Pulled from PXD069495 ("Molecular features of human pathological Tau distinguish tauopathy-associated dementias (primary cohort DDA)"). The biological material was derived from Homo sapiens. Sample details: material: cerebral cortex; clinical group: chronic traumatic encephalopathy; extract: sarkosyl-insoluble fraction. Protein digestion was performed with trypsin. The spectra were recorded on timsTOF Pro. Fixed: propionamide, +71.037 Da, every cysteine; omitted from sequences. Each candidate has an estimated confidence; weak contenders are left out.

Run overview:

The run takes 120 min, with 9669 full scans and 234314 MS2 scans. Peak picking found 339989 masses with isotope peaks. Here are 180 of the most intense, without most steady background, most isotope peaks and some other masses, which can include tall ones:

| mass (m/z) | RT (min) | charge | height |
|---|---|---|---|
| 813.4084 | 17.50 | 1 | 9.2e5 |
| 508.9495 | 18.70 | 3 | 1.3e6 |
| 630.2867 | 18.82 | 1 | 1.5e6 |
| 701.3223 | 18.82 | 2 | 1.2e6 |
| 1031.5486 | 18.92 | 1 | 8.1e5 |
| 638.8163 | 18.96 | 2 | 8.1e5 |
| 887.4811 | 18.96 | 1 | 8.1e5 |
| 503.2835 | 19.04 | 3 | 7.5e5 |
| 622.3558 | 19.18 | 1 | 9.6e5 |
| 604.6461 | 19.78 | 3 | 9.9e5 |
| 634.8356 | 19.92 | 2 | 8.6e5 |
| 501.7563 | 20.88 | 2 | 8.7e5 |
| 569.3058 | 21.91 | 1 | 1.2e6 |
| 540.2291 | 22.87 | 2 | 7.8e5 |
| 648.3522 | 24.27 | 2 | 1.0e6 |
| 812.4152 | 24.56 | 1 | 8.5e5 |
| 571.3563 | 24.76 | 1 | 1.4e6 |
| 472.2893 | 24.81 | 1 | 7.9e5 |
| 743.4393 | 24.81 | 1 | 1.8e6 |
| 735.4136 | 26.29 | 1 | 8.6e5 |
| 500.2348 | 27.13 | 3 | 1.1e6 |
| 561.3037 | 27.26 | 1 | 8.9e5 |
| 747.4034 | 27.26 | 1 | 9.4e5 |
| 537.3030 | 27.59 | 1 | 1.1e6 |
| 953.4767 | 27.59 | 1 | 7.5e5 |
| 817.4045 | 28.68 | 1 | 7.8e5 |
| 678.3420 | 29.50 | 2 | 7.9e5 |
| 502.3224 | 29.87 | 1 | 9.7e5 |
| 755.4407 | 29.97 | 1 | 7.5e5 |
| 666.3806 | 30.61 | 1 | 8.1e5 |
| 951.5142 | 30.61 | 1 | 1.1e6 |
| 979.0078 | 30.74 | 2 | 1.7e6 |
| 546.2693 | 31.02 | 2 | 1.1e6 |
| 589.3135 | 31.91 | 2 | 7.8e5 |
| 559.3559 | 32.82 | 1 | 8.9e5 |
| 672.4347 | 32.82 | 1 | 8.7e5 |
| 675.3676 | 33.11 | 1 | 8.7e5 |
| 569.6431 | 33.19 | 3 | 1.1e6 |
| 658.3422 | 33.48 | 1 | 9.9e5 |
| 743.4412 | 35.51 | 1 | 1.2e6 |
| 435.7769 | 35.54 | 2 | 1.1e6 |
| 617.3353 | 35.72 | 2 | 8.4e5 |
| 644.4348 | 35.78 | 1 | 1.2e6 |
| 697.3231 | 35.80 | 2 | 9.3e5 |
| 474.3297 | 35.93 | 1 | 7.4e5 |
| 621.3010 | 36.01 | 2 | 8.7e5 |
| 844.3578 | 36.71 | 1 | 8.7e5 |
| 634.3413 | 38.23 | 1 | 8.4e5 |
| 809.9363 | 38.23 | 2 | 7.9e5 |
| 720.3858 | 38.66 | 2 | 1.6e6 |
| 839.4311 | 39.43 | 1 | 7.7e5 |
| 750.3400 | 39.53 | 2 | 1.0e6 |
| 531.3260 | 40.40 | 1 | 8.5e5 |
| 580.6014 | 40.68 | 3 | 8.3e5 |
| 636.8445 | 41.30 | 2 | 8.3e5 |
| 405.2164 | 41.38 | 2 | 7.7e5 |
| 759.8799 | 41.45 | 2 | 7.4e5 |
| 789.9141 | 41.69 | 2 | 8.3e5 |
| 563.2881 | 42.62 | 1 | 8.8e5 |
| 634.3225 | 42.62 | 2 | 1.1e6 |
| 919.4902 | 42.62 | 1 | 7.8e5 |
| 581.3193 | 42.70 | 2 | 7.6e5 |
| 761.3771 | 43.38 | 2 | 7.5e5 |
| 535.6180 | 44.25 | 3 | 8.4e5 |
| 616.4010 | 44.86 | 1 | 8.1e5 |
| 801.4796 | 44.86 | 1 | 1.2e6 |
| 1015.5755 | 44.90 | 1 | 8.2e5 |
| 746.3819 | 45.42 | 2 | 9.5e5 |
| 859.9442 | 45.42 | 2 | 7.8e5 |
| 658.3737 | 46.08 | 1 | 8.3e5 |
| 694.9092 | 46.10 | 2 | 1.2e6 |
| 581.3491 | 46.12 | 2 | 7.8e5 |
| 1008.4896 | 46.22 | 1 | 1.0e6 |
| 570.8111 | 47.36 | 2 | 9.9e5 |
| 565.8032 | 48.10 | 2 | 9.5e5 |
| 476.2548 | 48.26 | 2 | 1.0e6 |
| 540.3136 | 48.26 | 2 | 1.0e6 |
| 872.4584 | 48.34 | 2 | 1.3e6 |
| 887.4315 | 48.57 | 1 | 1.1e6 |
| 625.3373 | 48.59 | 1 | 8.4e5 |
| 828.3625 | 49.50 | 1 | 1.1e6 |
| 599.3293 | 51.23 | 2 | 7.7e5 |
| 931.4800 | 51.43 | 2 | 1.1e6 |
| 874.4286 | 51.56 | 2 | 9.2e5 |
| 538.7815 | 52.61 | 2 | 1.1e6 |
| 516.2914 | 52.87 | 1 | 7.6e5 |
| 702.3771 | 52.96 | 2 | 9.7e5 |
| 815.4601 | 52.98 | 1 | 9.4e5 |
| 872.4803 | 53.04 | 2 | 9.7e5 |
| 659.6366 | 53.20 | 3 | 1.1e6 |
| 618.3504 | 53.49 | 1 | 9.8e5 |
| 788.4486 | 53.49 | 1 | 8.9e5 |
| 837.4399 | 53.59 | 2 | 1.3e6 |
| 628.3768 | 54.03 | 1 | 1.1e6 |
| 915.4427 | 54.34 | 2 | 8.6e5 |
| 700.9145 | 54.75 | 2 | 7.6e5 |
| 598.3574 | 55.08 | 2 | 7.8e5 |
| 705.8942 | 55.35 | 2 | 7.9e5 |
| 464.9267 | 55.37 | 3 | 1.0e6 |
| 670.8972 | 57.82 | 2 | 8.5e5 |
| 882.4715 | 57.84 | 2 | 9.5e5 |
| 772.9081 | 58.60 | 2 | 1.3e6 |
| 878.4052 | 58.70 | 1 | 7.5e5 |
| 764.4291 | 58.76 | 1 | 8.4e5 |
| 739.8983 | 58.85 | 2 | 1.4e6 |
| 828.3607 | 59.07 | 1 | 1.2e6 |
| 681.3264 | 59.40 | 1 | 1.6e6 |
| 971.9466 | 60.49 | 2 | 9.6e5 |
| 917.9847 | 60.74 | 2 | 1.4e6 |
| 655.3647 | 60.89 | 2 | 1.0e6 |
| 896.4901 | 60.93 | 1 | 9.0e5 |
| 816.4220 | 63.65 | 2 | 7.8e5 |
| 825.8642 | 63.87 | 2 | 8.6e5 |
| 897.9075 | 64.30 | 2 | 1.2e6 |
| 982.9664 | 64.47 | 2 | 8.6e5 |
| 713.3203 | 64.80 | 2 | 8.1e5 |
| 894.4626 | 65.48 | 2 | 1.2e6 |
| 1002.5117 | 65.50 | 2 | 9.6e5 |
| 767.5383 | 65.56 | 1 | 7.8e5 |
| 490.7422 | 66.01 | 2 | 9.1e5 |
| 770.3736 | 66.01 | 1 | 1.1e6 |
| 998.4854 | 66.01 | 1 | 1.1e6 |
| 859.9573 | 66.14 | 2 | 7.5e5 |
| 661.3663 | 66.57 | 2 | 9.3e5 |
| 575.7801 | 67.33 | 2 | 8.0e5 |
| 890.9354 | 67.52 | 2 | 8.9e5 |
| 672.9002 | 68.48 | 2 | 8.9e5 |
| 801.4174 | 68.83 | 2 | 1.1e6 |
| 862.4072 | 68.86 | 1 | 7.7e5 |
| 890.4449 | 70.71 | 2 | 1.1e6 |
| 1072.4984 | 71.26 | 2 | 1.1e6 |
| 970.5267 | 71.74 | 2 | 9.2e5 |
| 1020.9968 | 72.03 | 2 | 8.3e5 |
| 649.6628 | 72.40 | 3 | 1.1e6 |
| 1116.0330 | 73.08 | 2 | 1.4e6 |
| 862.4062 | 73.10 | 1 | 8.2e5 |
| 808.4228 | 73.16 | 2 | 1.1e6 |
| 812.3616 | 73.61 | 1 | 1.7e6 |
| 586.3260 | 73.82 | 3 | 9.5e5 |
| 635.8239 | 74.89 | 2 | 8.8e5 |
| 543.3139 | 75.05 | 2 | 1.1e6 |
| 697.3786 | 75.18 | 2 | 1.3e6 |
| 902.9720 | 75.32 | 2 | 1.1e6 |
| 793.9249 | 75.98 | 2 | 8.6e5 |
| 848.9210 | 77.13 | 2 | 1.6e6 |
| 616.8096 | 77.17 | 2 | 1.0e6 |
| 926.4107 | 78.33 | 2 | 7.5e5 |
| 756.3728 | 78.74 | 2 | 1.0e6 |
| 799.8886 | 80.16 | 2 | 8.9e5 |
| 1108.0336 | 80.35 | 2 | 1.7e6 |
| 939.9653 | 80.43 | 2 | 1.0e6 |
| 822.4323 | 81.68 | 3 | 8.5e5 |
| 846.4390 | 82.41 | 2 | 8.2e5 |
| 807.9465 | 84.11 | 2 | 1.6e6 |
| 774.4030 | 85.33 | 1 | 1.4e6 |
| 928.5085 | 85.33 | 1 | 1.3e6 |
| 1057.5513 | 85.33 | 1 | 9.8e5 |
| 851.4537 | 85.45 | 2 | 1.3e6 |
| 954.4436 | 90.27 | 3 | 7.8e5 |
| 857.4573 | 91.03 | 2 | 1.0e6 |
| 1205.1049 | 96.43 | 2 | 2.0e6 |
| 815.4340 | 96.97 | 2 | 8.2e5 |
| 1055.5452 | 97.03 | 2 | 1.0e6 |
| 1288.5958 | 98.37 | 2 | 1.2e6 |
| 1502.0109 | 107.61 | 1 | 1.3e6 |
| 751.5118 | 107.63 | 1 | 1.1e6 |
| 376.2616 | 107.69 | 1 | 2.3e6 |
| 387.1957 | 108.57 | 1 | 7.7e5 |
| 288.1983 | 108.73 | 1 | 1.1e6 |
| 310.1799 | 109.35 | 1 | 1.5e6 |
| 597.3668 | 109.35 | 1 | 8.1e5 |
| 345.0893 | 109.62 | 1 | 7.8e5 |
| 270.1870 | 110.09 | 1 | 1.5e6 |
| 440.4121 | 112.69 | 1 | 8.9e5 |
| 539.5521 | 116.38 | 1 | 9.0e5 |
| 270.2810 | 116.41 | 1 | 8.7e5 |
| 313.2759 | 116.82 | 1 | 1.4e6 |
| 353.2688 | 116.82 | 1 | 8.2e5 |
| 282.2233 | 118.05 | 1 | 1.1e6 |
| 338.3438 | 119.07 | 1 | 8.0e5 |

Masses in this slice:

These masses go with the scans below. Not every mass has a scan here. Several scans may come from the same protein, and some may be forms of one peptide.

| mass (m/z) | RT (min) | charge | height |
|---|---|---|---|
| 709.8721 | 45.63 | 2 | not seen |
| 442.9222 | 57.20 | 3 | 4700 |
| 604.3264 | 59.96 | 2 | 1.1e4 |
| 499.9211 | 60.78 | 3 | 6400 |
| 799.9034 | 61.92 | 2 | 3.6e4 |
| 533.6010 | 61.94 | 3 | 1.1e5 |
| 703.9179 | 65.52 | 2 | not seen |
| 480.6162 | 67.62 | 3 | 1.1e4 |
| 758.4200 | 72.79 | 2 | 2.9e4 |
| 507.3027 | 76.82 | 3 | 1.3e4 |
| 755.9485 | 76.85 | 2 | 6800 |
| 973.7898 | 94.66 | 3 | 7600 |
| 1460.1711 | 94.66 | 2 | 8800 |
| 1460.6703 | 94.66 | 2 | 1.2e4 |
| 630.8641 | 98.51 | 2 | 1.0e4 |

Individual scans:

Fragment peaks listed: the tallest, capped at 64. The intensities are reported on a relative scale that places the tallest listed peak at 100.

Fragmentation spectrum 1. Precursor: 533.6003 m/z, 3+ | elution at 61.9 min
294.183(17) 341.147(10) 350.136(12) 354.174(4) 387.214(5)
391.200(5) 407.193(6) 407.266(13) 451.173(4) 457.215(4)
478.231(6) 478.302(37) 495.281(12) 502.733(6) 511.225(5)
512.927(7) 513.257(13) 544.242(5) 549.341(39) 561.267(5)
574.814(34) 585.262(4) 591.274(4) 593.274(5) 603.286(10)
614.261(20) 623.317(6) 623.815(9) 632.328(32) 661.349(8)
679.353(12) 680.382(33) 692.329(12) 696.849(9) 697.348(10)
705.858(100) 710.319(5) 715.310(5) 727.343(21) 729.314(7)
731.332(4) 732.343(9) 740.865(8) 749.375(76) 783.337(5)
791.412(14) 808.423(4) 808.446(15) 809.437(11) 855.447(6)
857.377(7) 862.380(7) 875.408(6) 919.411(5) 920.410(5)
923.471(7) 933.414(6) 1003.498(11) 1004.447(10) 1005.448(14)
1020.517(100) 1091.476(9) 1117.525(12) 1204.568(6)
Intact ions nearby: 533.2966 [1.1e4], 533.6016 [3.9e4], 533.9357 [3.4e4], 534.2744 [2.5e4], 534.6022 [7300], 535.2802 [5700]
Assignment: TSFDKPDQMAALFK
ID confidence: very strong, 99%
Other contenders: none
From: Nck-associated protein 1 (NCKAP1, Q9Y2A7)
Fragment assignments:
y2: 294.183
internal PDQ: 341.147
internal SFD: 350.136
internal FDK: 391.200
y3: 407.266
internal SFDK: 478.231
y4: 478.302
y5: 549.341
b5-H2O: 561.267
y10²⁺: 574.814
internal PDQMAA: 614.261
y11-H2O²⁺: 623.317
y11-NH3²⁺: 623.815
y11²⁺: 632.328
y6: 680.382
y12-H2O²⁺: 696.849
y12-NH3²⁺: 697.348
y12²⁺: 705.858
y13-NH3²⁺: 740.865
y13²⁺: 749.375
y7-NH3: 791.412
y7: 808.446
b8: 919.411
b8 M+1: 920.410
y8: 923.471
y9-NH3: 1003.498
y9: 1020.517

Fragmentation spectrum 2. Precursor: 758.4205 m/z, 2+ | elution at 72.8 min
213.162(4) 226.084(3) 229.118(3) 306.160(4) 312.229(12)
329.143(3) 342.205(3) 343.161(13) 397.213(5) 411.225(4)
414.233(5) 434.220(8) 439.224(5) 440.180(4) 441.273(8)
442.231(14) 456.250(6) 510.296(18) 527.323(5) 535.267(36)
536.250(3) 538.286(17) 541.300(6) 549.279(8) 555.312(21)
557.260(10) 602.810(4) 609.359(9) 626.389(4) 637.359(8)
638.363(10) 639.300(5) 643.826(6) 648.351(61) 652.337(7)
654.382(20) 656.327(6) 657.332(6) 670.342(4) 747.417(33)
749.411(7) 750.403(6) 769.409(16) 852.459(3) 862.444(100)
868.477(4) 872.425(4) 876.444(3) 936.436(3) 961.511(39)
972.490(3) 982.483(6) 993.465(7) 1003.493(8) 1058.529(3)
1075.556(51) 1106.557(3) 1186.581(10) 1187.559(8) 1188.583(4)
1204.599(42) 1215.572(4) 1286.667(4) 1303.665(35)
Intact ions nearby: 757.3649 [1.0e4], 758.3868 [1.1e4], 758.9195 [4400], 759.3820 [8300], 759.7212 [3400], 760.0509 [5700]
Assignment: LVVENVDVLTQMR
ID confidence: very strong, 99%
Other contenders: none
From: Nck-associated protein 1 (NCKAP1, Q9Y2A7)
Fragment assignments:
b2: 213.162
internal VE: 229.118
y2: 306.160
b3: 312.229
internal NVD: 329.143
internal VEN: 343.161
y3: 434.220
b4: 441.273
internal VVEN: 442.231
a5: 527.323
y4: 535.267
y9²⁺: 538.286
b5: 555.312
y10²⁺: 602.810
a6: 626.389
b6-NH3: 637.359
y11-NH3²⁺: 643.826
y5: 648.351
y11²⁺: 652.337
b6: 654.382
y6: 747.417
precursor-H2O²⁺: 749.411
b7: 769.409
y7: 862.444
b8: 868.477
y8: 961.511
y9-NH3: 1058.529
y9: 1075.556
y10-H2O: 1186.581
y10-NH3: 1187.559
y10: 1204.599
y11: 1303.665

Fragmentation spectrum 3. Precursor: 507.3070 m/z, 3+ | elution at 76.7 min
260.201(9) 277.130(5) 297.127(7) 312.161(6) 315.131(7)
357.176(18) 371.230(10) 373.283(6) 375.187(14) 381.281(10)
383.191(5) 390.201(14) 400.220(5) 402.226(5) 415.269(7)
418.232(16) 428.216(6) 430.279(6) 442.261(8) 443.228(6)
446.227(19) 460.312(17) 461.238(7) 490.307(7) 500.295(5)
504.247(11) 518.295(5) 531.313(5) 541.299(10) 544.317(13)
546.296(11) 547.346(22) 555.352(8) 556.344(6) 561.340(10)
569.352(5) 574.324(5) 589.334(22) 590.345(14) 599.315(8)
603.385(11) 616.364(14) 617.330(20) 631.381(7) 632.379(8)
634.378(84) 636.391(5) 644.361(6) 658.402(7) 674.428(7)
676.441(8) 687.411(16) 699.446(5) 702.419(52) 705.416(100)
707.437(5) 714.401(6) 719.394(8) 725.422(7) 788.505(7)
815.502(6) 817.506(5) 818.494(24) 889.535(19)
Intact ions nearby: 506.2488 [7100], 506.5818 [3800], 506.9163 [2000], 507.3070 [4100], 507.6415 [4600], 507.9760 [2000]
Assignment: LKEFLALASSSLLK
ID confidence: very strong, 99%
Other contenders: none
From: Nck-associated protein 1 (NCKAP1, Q9Y2A7)
Fragment assignments:
y2: 260.201
b3: 371.230
y3: 373.283
internal SSSL: 375.187
internal EFL: 390.201
y4: 460.312
internal EFLA: 461.238
a4: 490.307
b4-H2O: 500.295
b4: 518.295
y5: 547.346
b11²⁺: 574.324
a5: 603.385
y6-H2O: 616.364
b5: 631.381
y6: 634.378
a6: 674.428
b13²⁺: 687.411
b6: 702.419
y7: 705.416
b7: 815.502
y8: 818.494
y9: 889.535

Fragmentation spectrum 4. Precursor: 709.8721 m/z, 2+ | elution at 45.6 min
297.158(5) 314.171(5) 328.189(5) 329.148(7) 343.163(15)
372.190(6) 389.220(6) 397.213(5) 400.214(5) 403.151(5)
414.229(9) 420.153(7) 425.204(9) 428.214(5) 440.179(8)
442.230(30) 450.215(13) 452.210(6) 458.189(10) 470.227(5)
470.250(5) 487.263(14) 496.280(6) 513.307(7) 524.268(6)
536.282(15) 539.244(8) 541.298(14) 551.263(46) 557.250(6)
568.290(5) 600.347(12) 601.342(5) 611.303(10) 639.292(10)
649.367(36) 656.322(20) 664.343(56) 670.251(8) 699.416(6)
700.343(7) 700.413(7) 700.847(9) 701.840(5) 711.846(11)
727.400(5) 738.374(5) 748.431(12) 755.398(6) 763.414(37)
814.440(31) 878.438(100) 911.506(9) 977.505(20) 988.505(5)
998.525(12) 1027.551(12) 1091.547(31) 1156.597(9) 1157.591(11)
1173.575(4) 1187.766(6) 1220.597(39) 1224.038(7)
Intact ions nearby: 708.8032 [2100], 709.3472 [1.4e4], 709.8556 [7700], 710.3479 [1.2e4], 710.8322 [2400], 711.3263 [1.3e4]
Assignment: VVENVDVLTQM(+15.99)R
ID confidence: very strong, 99%
Other contenders: none
From: Nck-associated protein 1 (NCKAP1, Q9Y2A7)
Fragment assignments:
internal VDV: 314.171
b3: 328.189
internal NVD: 329.148
internal VEN: 343.163
b4-NH3: 425.204
internal NVDV: 428.214
b4: 442.230
y3: 450.215
internal ENVD: 458.189
y4-CH4SO: 487.263
a5: 513.307
b5-NH3: 524.268
b5: 541.298
y4: 551.263
y5-CH4SO: 600.347
b6-NH3: 639.292
b6: 656.322
y5: 664.343
y6-CH4SO: 699.416
a7: 727.400
b7-NH3: 738.374
b7: 755.398
y6: 763.414
y7-CH4SO: 814.440
y7: 878.438
y8: 977.505
y9-CH4SO: 1027.551
y9: 1091.547
y10-CH4SO: 1156.597
y10-CH4SO M+1: 1157.591
y10: 1220.597

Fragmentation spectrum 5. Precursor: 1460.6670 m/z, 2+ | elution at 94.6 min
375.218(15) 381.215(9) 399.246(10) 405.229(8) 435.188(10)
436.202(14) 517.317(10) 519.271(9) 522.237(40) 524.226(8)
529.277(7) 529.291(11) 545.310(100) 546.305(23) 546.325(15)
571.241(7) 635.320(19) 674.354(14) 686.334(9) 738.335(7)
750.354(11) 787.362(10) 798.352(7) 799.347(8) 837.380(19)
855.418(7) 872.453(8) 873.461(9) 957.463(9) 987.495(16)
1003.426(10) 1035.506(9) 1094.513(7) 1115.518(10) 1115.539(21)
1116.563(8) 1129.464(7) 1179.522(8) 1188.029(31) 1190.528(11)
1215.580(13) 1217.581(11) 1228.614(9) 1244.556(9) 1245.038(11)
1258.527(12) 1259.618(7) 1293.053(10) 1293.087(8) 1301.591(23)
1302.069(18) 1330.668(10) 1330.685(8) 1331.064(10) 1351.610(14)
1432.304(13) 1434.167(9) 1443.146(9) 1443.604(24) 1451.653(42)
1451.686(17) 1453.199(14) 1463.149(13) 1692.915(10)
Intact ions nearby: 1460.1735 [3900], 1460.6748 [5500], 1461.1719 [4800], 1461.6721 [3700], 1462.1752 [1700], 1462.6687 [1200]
Assignment: AFVNLPTENELTFNAEEYSDISEMR as its M+1 isotope
ID confidence: strong, 85%
Other contenders: none
From: Nck-associated protein 1 (NCKAP1, Q9Y2A7)
Fragment assignments:
a5: 517.317
y4: 522.237
b5: 545.310
internal PTENE: 571.241
y5: 635.320
y6: 750.354
y7: 837.380
b8-NH3: 855.418
b8: 872.453
b8 M+1: 873.461
b10: 1115.539
y20-NH3²⁺: 1179.522
y20²⁺: 1188.029
b11: 1228.614
y21²⁺: 1244.556
y10: 1258.527
y22-NH3²⁺: 1293.087
y22²⁺: 1301.591
y12: 1443.604
precursor-NH3²⁺: 1451.653

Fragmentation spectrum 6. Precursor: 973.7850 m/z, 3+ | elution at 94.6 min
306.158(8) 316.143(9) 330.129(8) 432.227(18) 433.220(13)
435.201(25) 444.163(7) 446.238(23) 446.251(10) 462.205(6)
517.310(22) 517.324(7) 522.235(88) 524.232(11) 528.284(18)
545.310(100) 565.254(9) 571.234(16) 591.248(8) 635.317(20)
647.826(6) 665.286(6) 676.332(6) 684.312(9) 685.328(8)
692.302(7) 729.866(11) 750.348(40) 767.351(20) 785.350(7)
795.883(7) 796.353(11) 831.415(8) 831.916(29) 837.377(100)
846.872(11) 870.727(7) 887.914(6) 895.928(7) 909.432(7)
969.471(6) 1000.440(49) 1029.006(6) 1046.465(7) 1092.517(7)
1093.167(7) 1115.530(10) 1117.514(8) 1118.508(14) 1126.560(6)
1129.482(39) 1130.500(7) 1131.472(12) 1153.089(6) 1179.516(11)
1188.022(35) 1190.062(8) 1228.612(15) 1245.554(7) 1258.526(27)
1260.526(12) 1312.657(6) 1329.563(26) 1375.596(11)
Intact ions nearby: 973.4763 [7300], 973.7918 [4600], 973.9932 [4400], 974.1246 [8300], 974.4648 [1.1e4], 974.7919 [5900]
Assignment: AFVNLPTENELTFNAEEYSDISEMR
ID confidence: very strong, 99%
Other contenders: none
From: Nck-associated protein 1 (NCKAP1, Q9Y2A7)
Fragment assignments:
y2: 306.158
internal AEE: 330.129
b4: 432.227
y3: 435.201
a5: 517.310
y4: 522.235
b5-NH3: 528.284
b5: 545.310
y9²⁺: 565.254
internal PTENE: 571.234
y5: 635.317
y11²⁺: 665.286
y6: 750.348
y7: 837.377
b9-NH3: 969.471
y8: 1000.440
b10: 1115.530
y9: 1129.482
y19-H2O²⁺: 1130.500
y20-NH3²⁺: 1179.516
y20²⁺: 1188.022
b11: 1228.612
y10: 1258.526
b12-NH3: 1312.657
y11: 1329.563

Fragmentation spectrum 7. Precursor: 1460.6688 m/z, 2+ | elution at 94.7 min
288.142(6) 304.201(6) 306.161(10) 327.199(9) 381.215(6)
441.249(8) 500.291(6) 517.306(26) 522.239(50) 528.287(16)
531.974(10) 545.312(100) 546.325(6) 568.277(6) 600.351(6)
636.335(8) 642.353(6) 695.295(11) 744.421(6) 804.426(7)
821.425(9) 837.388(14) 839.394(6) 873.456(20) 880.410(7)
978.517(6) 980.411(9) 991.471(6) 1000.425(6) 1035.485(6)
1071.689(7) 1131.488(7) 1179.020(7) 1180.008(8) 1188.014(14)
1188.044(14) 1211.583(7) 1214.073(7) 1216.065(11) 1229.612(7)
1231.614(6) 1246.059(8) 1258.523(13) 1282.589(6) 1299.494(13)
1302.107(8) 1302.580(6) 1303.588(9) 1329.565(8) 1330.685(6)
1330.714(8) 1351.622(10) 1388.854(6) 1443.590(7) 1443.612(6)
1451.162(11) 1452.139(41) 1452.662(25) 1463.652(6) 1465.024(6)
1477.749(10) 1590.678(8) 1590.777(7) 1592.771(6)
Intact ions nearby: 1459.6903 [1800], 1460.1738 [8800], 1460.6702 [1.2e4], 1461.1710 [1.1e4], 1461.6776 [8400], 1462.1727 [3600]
Compared with scan 6, the neutral mass is about 0.99 Da heavier. The peaks in common include scan 6's b5, y2, y4, y7, y8, y10 and y11. Moved by the same mass: that scan's b11 to 1229.612.
Assignment: AFVNLPTEN(+0.98)ELTFNAEEYSDISEMR
ID confidence: moderate, 65%
Other contenders: AFVNLPTENELTFNAEEYSDISEMR as its M+1 isotope - very weak, 20%; AFVN(+0.98)LPTENELTFNAEEYSDISEMR - very weak, 5%
From: Nck-associated protein 1 (NCKAP1, Q9Y2A7)
Fragment assignments, assuming the first:
y2: 306.161
y4: 522.239
b5-NH3: 528.287
b5: 545.312
b6: 642.353
y7: 837.388
y8: 1000.425
y19-NH3²⁺: 1131.488
y20-NH3²⁺: 1180.008
b11-H2O: 1211.583
b11: 1229.612
y10: 1258.523
y22²⁺: 1302.107
y11: 1329.565
b12: 1330.685
y23²⁺: 1351.622
y12: 1443.612
precursor-NH3²⁺: 1452.139
b13: 1477.749
y13: 1590.678

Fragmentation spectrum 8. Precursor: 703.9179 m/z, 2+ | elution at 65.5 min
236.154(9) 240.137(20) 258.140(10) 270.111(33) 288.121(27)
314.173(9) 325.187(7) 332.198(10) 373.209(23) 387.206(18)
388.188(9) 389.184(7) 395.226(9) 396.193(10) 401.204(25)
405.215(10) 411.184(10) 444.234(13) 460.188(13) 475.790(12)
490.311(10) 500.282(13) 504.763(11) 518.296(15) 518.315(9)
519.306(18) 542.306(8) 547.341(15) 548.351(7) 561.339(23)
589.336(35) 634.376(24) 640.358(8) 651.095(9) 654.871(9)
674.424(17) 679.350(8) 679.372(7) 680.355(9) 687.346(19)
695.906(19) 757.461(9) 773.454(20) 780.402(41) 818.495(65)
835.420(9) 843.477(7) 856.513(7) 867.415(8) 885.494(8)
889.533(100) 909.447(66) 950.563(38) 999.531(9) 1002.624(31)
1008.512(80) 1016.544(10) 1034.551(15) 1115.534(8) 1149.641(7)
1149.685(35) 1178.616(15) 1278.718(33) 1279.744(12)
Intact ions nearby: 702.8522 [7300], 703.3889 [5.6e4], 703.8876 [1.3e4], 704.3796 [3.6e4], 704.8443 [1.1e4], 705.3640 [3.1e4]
Against scan 3, this peptide measures about 113.08 Da lighter. Recurring here: scan 3's y5, y6, y8 and y9. Shifted by that mass: that scan's b4 to 405.215 (b3 here), b5 to 518.296 (b4 here), b6 to 589.336 (b5 here).
Assignment: KEFLALASSSLLK
ID confidence: very strong, 99%
Other contenders: none
From: Nck-associated protein 1 (NCKAP1, Q9Y2A7)
Fragment assignments:
b2-H2O: 240.137
b2: 258.140
internal FLA: 332.198
b3-H2O: 387.206
b3-NH3: 388.188
b3: 405.215
b4-H2O: 500.282
b4: 518.296
y5: 547.341
a5: 561.339
b5: 589.336
y6: 634.376
b7: 773.454
y8: 818.495
y9: 889.533
y10: 1002.624
b10-H2O: 1016.544
b10: 1034.551
y11: 1149.685
y12: 1278.718

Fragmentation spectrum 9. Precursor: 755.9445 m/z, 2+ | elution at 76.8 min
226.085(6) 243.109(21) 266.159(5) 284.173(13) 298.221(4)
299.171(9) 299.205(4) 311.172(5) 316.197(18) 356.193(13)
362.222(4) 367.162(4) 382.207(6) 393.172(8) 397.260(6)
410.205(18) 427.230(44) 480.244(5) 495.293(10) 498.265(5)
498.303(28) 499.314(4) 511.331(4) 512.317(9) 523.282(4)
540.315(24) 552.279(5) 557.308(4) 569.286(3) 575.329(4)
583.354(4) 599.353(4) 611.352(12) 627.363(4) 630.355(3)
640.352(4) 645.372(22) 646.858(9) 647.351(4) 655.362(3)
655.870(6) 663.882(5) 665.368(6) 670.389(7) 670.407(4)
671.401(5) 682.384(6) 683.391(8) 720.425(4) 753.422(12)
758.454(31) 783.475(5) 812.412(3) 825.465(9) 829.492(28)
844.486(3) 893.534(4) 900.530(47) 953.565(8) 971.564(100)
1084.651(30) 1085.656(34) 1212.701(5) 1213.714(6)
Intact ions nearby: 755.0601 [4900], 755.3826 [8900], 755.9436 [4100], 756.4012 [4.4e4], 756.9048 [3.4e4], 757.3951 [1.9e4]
Assignment: AINQIAAALFTIHK
ID confidence: very strong, 99%
Other contenders: none
From: Nck-associated protein 1 (NCKAP1, Q9Y2A7)
Fragment assignments:
internal NQ: 243.109
y2-H2O: 266.159
y2: 284.173
b3: 299.171
internal INQ: 356.193
y3: 397.260
b4-NH3: 410.205
b4: 427.230
y4: 498.303
a5: 512.317
b5-NH3: 523.282
b5: 540.315
a6: 583.354
b6: 611.352
y5-H2O: 627.363
y5: 645.372
y12-NH3²⁺: 655.362
y12²⁺: 663.882
b7-NH3: 665.368
b7: 682.384
y13²⁺: 720.425
b8: 753.422
y6: 758.454
y7: 829.492
y8: 900.530
y9-H2O: 953.565
y9: 971.564
y10: 1084.651
y10 M+1: 1085.656
y11: 1212.701
y11 M+1: 1213.714

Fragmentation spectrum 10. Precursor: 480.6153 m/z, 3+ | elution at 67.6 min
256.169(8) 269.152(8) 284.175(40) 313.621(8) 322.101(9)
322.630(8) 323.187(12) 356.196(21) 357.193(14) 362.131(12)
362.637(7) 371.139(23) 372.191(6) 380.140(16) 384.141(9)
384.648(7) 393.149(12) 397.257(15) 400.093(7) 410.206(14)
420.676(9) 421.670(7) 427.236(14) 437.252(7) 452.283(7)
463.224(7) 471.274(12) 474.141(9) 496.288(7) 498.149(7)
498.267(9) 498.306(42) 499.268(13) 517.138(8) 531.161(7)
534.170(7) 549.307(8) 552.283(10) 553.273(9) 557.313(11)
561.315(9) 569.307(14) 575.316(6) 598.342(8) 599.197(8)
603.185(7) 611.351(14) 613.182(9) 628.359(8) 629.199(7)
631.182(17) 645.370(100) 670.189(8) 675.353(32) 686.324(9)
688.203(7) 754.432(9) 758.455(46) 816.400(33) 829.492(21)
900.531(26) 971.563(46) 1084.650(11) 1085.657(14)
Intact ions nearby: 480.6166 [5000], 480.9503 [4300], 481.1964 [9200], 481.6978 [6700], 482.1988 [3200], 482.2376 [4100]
Compared with scan 9, the neutral mass is about 71.05 Da lighter. The peaks in common include scan 9's y3, y4, y5, y6, y7, y8, y9 and y10.
Assignment: INQIAAALFTIHK
ID confidence: very strong, 99%
Other contenders: none
From: Nck-associated protein 1 (NCKAP1, Q9Y2A7)
Fragment assignments:
y2: 284.175
y5²⁺: 323.187
b3: 356.196
y3: 397.257
y4: 498.306
internal FTIH: 499.268
y11-NH3²⁺: 598.342
b6: 611.351
y5: 645.370
y6: 758.455
y7: 829.492
y8: 900.531
y9: 971.563
y10: 1084.650
y10 M+1: 1085.657

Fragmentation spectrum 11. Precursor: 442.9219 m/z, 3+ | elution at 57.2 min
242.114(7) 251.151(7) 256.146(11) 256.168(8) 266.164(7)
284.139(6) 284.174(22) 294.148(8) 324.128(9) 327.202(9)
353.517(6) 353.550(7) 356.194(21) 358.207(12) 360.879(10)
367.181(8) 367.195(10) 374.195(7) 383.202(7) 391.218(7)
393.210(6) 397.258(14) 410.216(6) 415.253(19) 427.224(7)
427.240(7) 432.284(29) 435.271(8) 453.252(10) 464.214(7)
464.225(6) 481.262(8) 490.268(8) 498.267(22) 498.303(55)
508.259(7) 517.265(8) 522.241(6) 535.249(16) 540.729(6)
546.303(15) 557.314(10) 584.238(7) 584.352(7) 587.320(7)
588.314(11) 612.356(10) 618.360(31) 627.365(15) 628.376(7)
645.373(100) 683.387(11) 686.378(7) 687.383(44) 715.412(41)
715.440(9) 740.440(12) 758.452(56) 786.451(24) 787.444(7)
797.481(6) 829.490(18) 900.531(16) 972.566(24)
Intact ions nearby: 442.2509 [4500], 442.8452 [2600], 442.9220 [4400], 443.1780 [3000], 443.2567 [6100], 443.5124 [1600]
Against scan 10, the neutral mass is about 113.08 Da lighter. Shared peaks include scan 10's y2, y3, y4, y5, y6, y7 and y8. Moved by the same mass: that scan's b6 to 498.267 (b5 here).
Assignment: NQIAAALFTIHK
ID confidence: very strong, 99%
Other contenders: none
From: Nck-associated protein 1 (NCKAP1, Q9Y2A7)
Fragment assignments:
internal IH: 251.151
internal IAA: 256.168
y2: 284.174
internal IAAA: 327.202
b3: 356.194
y3: 397.258
y7²⁺: 415.253
b4: 427.224
b5: 498.267
y4: 498.303
y5-H2O: 627.365
y5: 645.373
y6-H2O: 740.440
y6: 758.452
y7: 829.490
y8: 900.531

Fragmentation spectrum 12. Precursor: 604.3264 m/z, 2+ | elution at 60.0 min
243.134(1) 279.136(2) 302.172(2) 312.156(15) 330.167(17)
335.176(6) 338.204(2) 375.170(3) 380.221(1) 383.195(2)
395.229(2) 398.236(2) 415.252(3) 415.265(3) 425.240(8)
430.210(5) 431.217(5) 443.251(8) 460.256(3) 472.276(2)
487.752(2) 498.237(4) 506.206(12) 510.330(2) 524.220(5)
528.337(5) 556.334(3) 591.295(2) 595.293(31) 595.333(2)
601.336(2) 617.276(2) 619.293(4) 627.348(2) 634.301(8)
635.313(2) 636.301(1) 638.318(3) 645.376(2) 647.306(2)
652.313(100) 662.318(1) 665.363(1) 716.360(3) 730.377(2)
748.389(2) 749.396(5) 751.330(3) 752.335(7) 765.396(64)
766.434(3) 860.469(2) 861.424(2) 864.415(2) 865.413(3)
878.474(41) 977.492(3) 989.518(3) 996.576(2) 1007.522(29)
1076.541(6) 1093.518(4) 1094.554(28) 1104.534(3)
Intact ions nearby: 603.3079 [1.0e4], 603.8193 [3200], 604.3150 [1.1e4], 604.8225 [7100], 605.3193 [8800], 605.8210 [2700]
Assignment: LSELLGPYGMK
ID confidence: very strong, 99%
Other contenders: none
From: Nck-associated protein 1 (NCKAP1, Q9Y2A7)
Fragment assignments:
internal EL: 243.134
a3: 302.172
b3-H2O: 312.156
b3: 330.167
y3: 335.176
a4: 415.252
b4-H2O: 425.240
b4: 443.251
y4: 498.237
a5: 528.337
b5: 556.334
y5: 595.293
y6: 652.313
y7: 765.396
y8: 878.474
y9-H2O: 989.518
y9: 1007.522
y10-H2O: 1076.541
y10: 1094.554

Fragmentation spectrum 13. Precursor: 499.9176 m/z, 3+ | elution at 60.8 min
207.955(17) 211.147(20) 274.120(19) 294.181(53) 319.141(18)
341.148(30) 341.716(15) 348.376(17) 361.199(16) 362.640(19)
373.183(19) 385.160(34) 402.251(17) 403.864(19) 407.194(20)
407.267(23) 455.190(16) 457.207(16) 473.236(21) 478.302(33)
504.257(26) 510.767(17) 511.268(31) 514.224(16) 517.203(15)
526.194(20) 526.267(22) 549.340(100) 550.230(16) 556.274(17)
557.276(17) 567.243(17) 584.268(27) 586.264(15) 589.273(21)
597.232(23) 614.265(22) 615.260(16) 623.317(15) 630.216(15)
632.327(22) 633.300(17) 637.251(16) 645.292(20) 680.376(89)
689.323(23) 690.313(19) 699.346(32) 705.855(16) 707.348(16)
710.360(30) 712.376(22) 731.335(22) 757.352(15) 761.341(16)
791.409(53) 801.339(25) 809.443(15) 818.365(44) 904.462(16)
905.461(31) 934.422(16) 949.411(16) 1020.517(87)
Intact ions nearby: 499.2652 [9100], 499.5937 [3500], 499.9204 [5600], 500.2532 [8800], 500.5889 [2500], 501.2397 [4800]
Compared with scan 1, the neutral mass is about 101.05 Da lighter. The peaks in common include that scan's y2, y3, y4, y5, y6, y9, y11²⁺ and y12²⁺. Shifted by that mass: that scan's b8 to 818.365 (b7 here).
Assignment: SFDKPDQMAALFK
ID confidence: very strong, 99%
Other contenders: none
From: Nck-associated protein 1 (NCKAP1, Q9Y2A7)
Fragment assignments:
internal MAA: 274.120
y2: 294.181
internal PDQ: 341.148
y3: 407.267
y4: 478.302
y9²⁺: 510.767
y5: 549.340
b5-H2O: 557.276
y11-H2O²⁺: 623.317
y11²⁺: 632.327
y6: 680.376
b6: 690.313
y12²⁺: 705.855
y7-NH3: 791.409
b7-NH3: 801.339
b7: 818.365
y8-H2O: 905.461
b8: 949.411
y9: 1020.517

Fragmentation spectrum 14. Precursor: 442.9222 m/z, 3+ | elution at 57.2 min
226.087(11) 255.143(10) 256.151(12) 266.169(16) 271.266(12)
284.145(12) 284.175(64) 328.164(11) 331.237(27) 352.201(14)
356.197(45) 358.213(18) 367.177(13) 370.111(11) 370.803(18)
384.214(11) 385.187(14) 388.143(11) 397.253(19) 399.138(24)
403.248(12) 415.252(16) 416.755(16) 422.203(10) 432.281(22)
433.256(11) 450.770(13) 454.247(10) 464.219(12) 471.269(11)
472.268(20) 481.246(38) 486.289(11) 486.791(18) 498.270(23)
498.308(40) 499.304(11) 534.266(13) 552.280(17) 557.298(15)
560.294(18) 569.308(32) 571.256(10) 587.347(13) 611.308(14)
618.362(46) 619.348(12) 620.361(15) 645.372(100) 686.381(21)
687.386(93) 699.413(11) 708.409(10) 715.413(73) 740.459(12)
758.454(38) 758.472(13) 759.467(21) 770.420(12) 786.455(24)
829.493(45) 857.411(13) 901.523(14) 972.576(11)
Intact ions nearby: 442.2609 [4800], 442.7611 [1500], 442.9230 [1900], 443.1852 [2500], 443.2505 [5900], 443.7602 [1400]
The same precursor as scan 11 and at about the same time. Recurring here: scan 11's b5, y2, y3, y4, y5, y6, y7 and y7²⁺.
Assignment: NQIAAALFTIHK
ID confidence: very strong, 99%
Other contenders: none
From: Nck-associated protein 1 (NCKAP1, Q9Y2A7)
Fragment assignments:
y2: 284.175
internal TIH: 352.201
b3: 356.197
y3: 397.253
y7²⁺: 415.252
y8²⁺: 450.770
b5-NH3: 481.246
y9²⁺: 486.289
b5: 498.270
y4: 498.308
b6-NH3: 552.280
b6: 569.308
y5: 645.372
y6-H2O: 740.459
y6: 758.454
y7: 829.493

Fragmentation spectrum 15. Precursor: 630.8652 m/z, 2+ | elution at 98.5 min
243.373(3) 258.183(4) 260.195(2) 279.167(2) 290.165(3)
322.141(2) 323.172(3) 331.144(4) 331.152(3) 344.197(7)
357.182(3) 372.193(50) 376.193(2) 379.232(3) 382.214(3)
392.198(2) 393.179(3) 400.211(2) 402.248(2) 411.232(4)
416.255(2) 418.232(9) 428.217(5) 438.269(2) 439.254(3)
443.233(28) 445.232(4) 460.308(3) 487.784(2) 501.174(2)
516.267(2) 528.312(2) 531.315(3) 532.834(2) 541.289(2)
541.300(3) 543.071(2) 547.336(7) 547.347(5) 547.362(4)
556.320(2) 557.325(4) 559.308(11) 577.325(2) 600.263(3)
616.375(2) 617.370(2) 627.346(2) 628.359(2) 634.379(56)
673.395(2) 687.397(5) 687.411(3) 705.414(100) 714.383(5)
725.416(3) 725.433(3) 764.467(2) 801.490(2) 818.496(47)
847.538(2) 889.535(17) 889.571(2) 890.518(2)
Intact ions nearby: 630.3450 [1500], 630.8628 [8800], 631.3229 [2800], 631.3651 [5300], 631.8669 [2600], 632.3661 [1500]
Relative to scan 8, this peptide measures about 146.11 Da lighter. The peaks in common include scan 8's y5, y6, y8 and y9. Moved by the same mass: that scan's b4 to 372.193 (b3 here), b5 to 443.233 (b4 here), b7 to 627.346 (b6 here).
Assignment: (-18.01)-EFLALASSSLLK
ID confidence: moderate, 75%
Other contenders: none
From: Nck-associated protein 1 (NCKAP1, Q9Y2A7), if the peptide is right
Fragment assignments:
y2: 260.195
a3: 344.197
b3: 372.193
b4: 443.233
y4: 460.308
y5: 547.347
b5: 556.320
y6-H2O: 616.375
b6: 627.346
y6: 634.379
y7-H2O: 687.397
y7: 705.414
b7: 714.383
y8: 818.496
y9: 889.535

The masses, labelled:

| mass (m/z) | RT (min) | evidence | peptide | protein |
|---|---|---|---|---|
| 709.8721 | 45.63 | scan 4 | VVENVDVLTQM(+15.99)R | NCKAP1 |
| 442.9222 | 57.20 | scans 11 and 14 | NQIAAALFTIHK | NCKAP1 |
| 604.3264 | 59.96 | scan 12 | LSELLGPYGMK | NCKAP1 |
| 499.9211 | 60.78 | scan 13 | SFDKPDQMAALFK | NCKAP1 |
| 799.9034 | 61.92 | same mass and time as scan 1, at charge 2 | TSFDKPDQMAALFK | NCKAP1 |
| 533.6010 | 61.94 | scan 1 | TSFDKPDQMAALFK | NCKAP1 |
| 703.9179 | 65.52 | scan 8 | KEFLALASSSLLK | NCKAP1 |
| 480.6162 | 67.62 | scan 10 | INQIAAALFTIHK | NCKAP1 |
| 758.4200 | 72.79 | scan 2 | LVVENVDVLTQMR | NCKAP1 |
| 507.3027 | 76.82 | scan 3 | LKEFLALASSSLLK | NCKAP1 |
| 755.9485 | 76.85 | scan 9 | AINQIAAALFTIHK | NCKAP1 |
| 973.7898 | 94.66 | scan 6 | AFVNLPTENELTFNAEEYSDISEMR | NCKAP1 |
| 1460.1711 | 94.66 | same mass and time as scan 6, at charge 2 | AFVNLPTENELTFNAEEYSDISEMR | NCKAP1 |
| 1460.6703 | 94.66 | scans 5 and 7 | AFVNLPTENELTFNAEEYSDISEMR as its M+1 isotope | NCKAP1 |
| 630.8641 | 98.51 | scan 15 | (-18.01)-EFLALASSSLLK (uncertain) | NCKAP1, if the peptide is right |

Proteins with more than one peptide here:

- Scans 1, 2, 3, 4, 5, 6, 7, 8, 9, 10, 11, 12, 13 and 14: 11 peptides of Nck-associated protein 1 (NCKAP1, Q9Y2A7). These scans cover residues 813-837, 839-849, 869-895, 1035-1048 and 1055-1068 of its 1128 residues. Scan 15 may belong here too.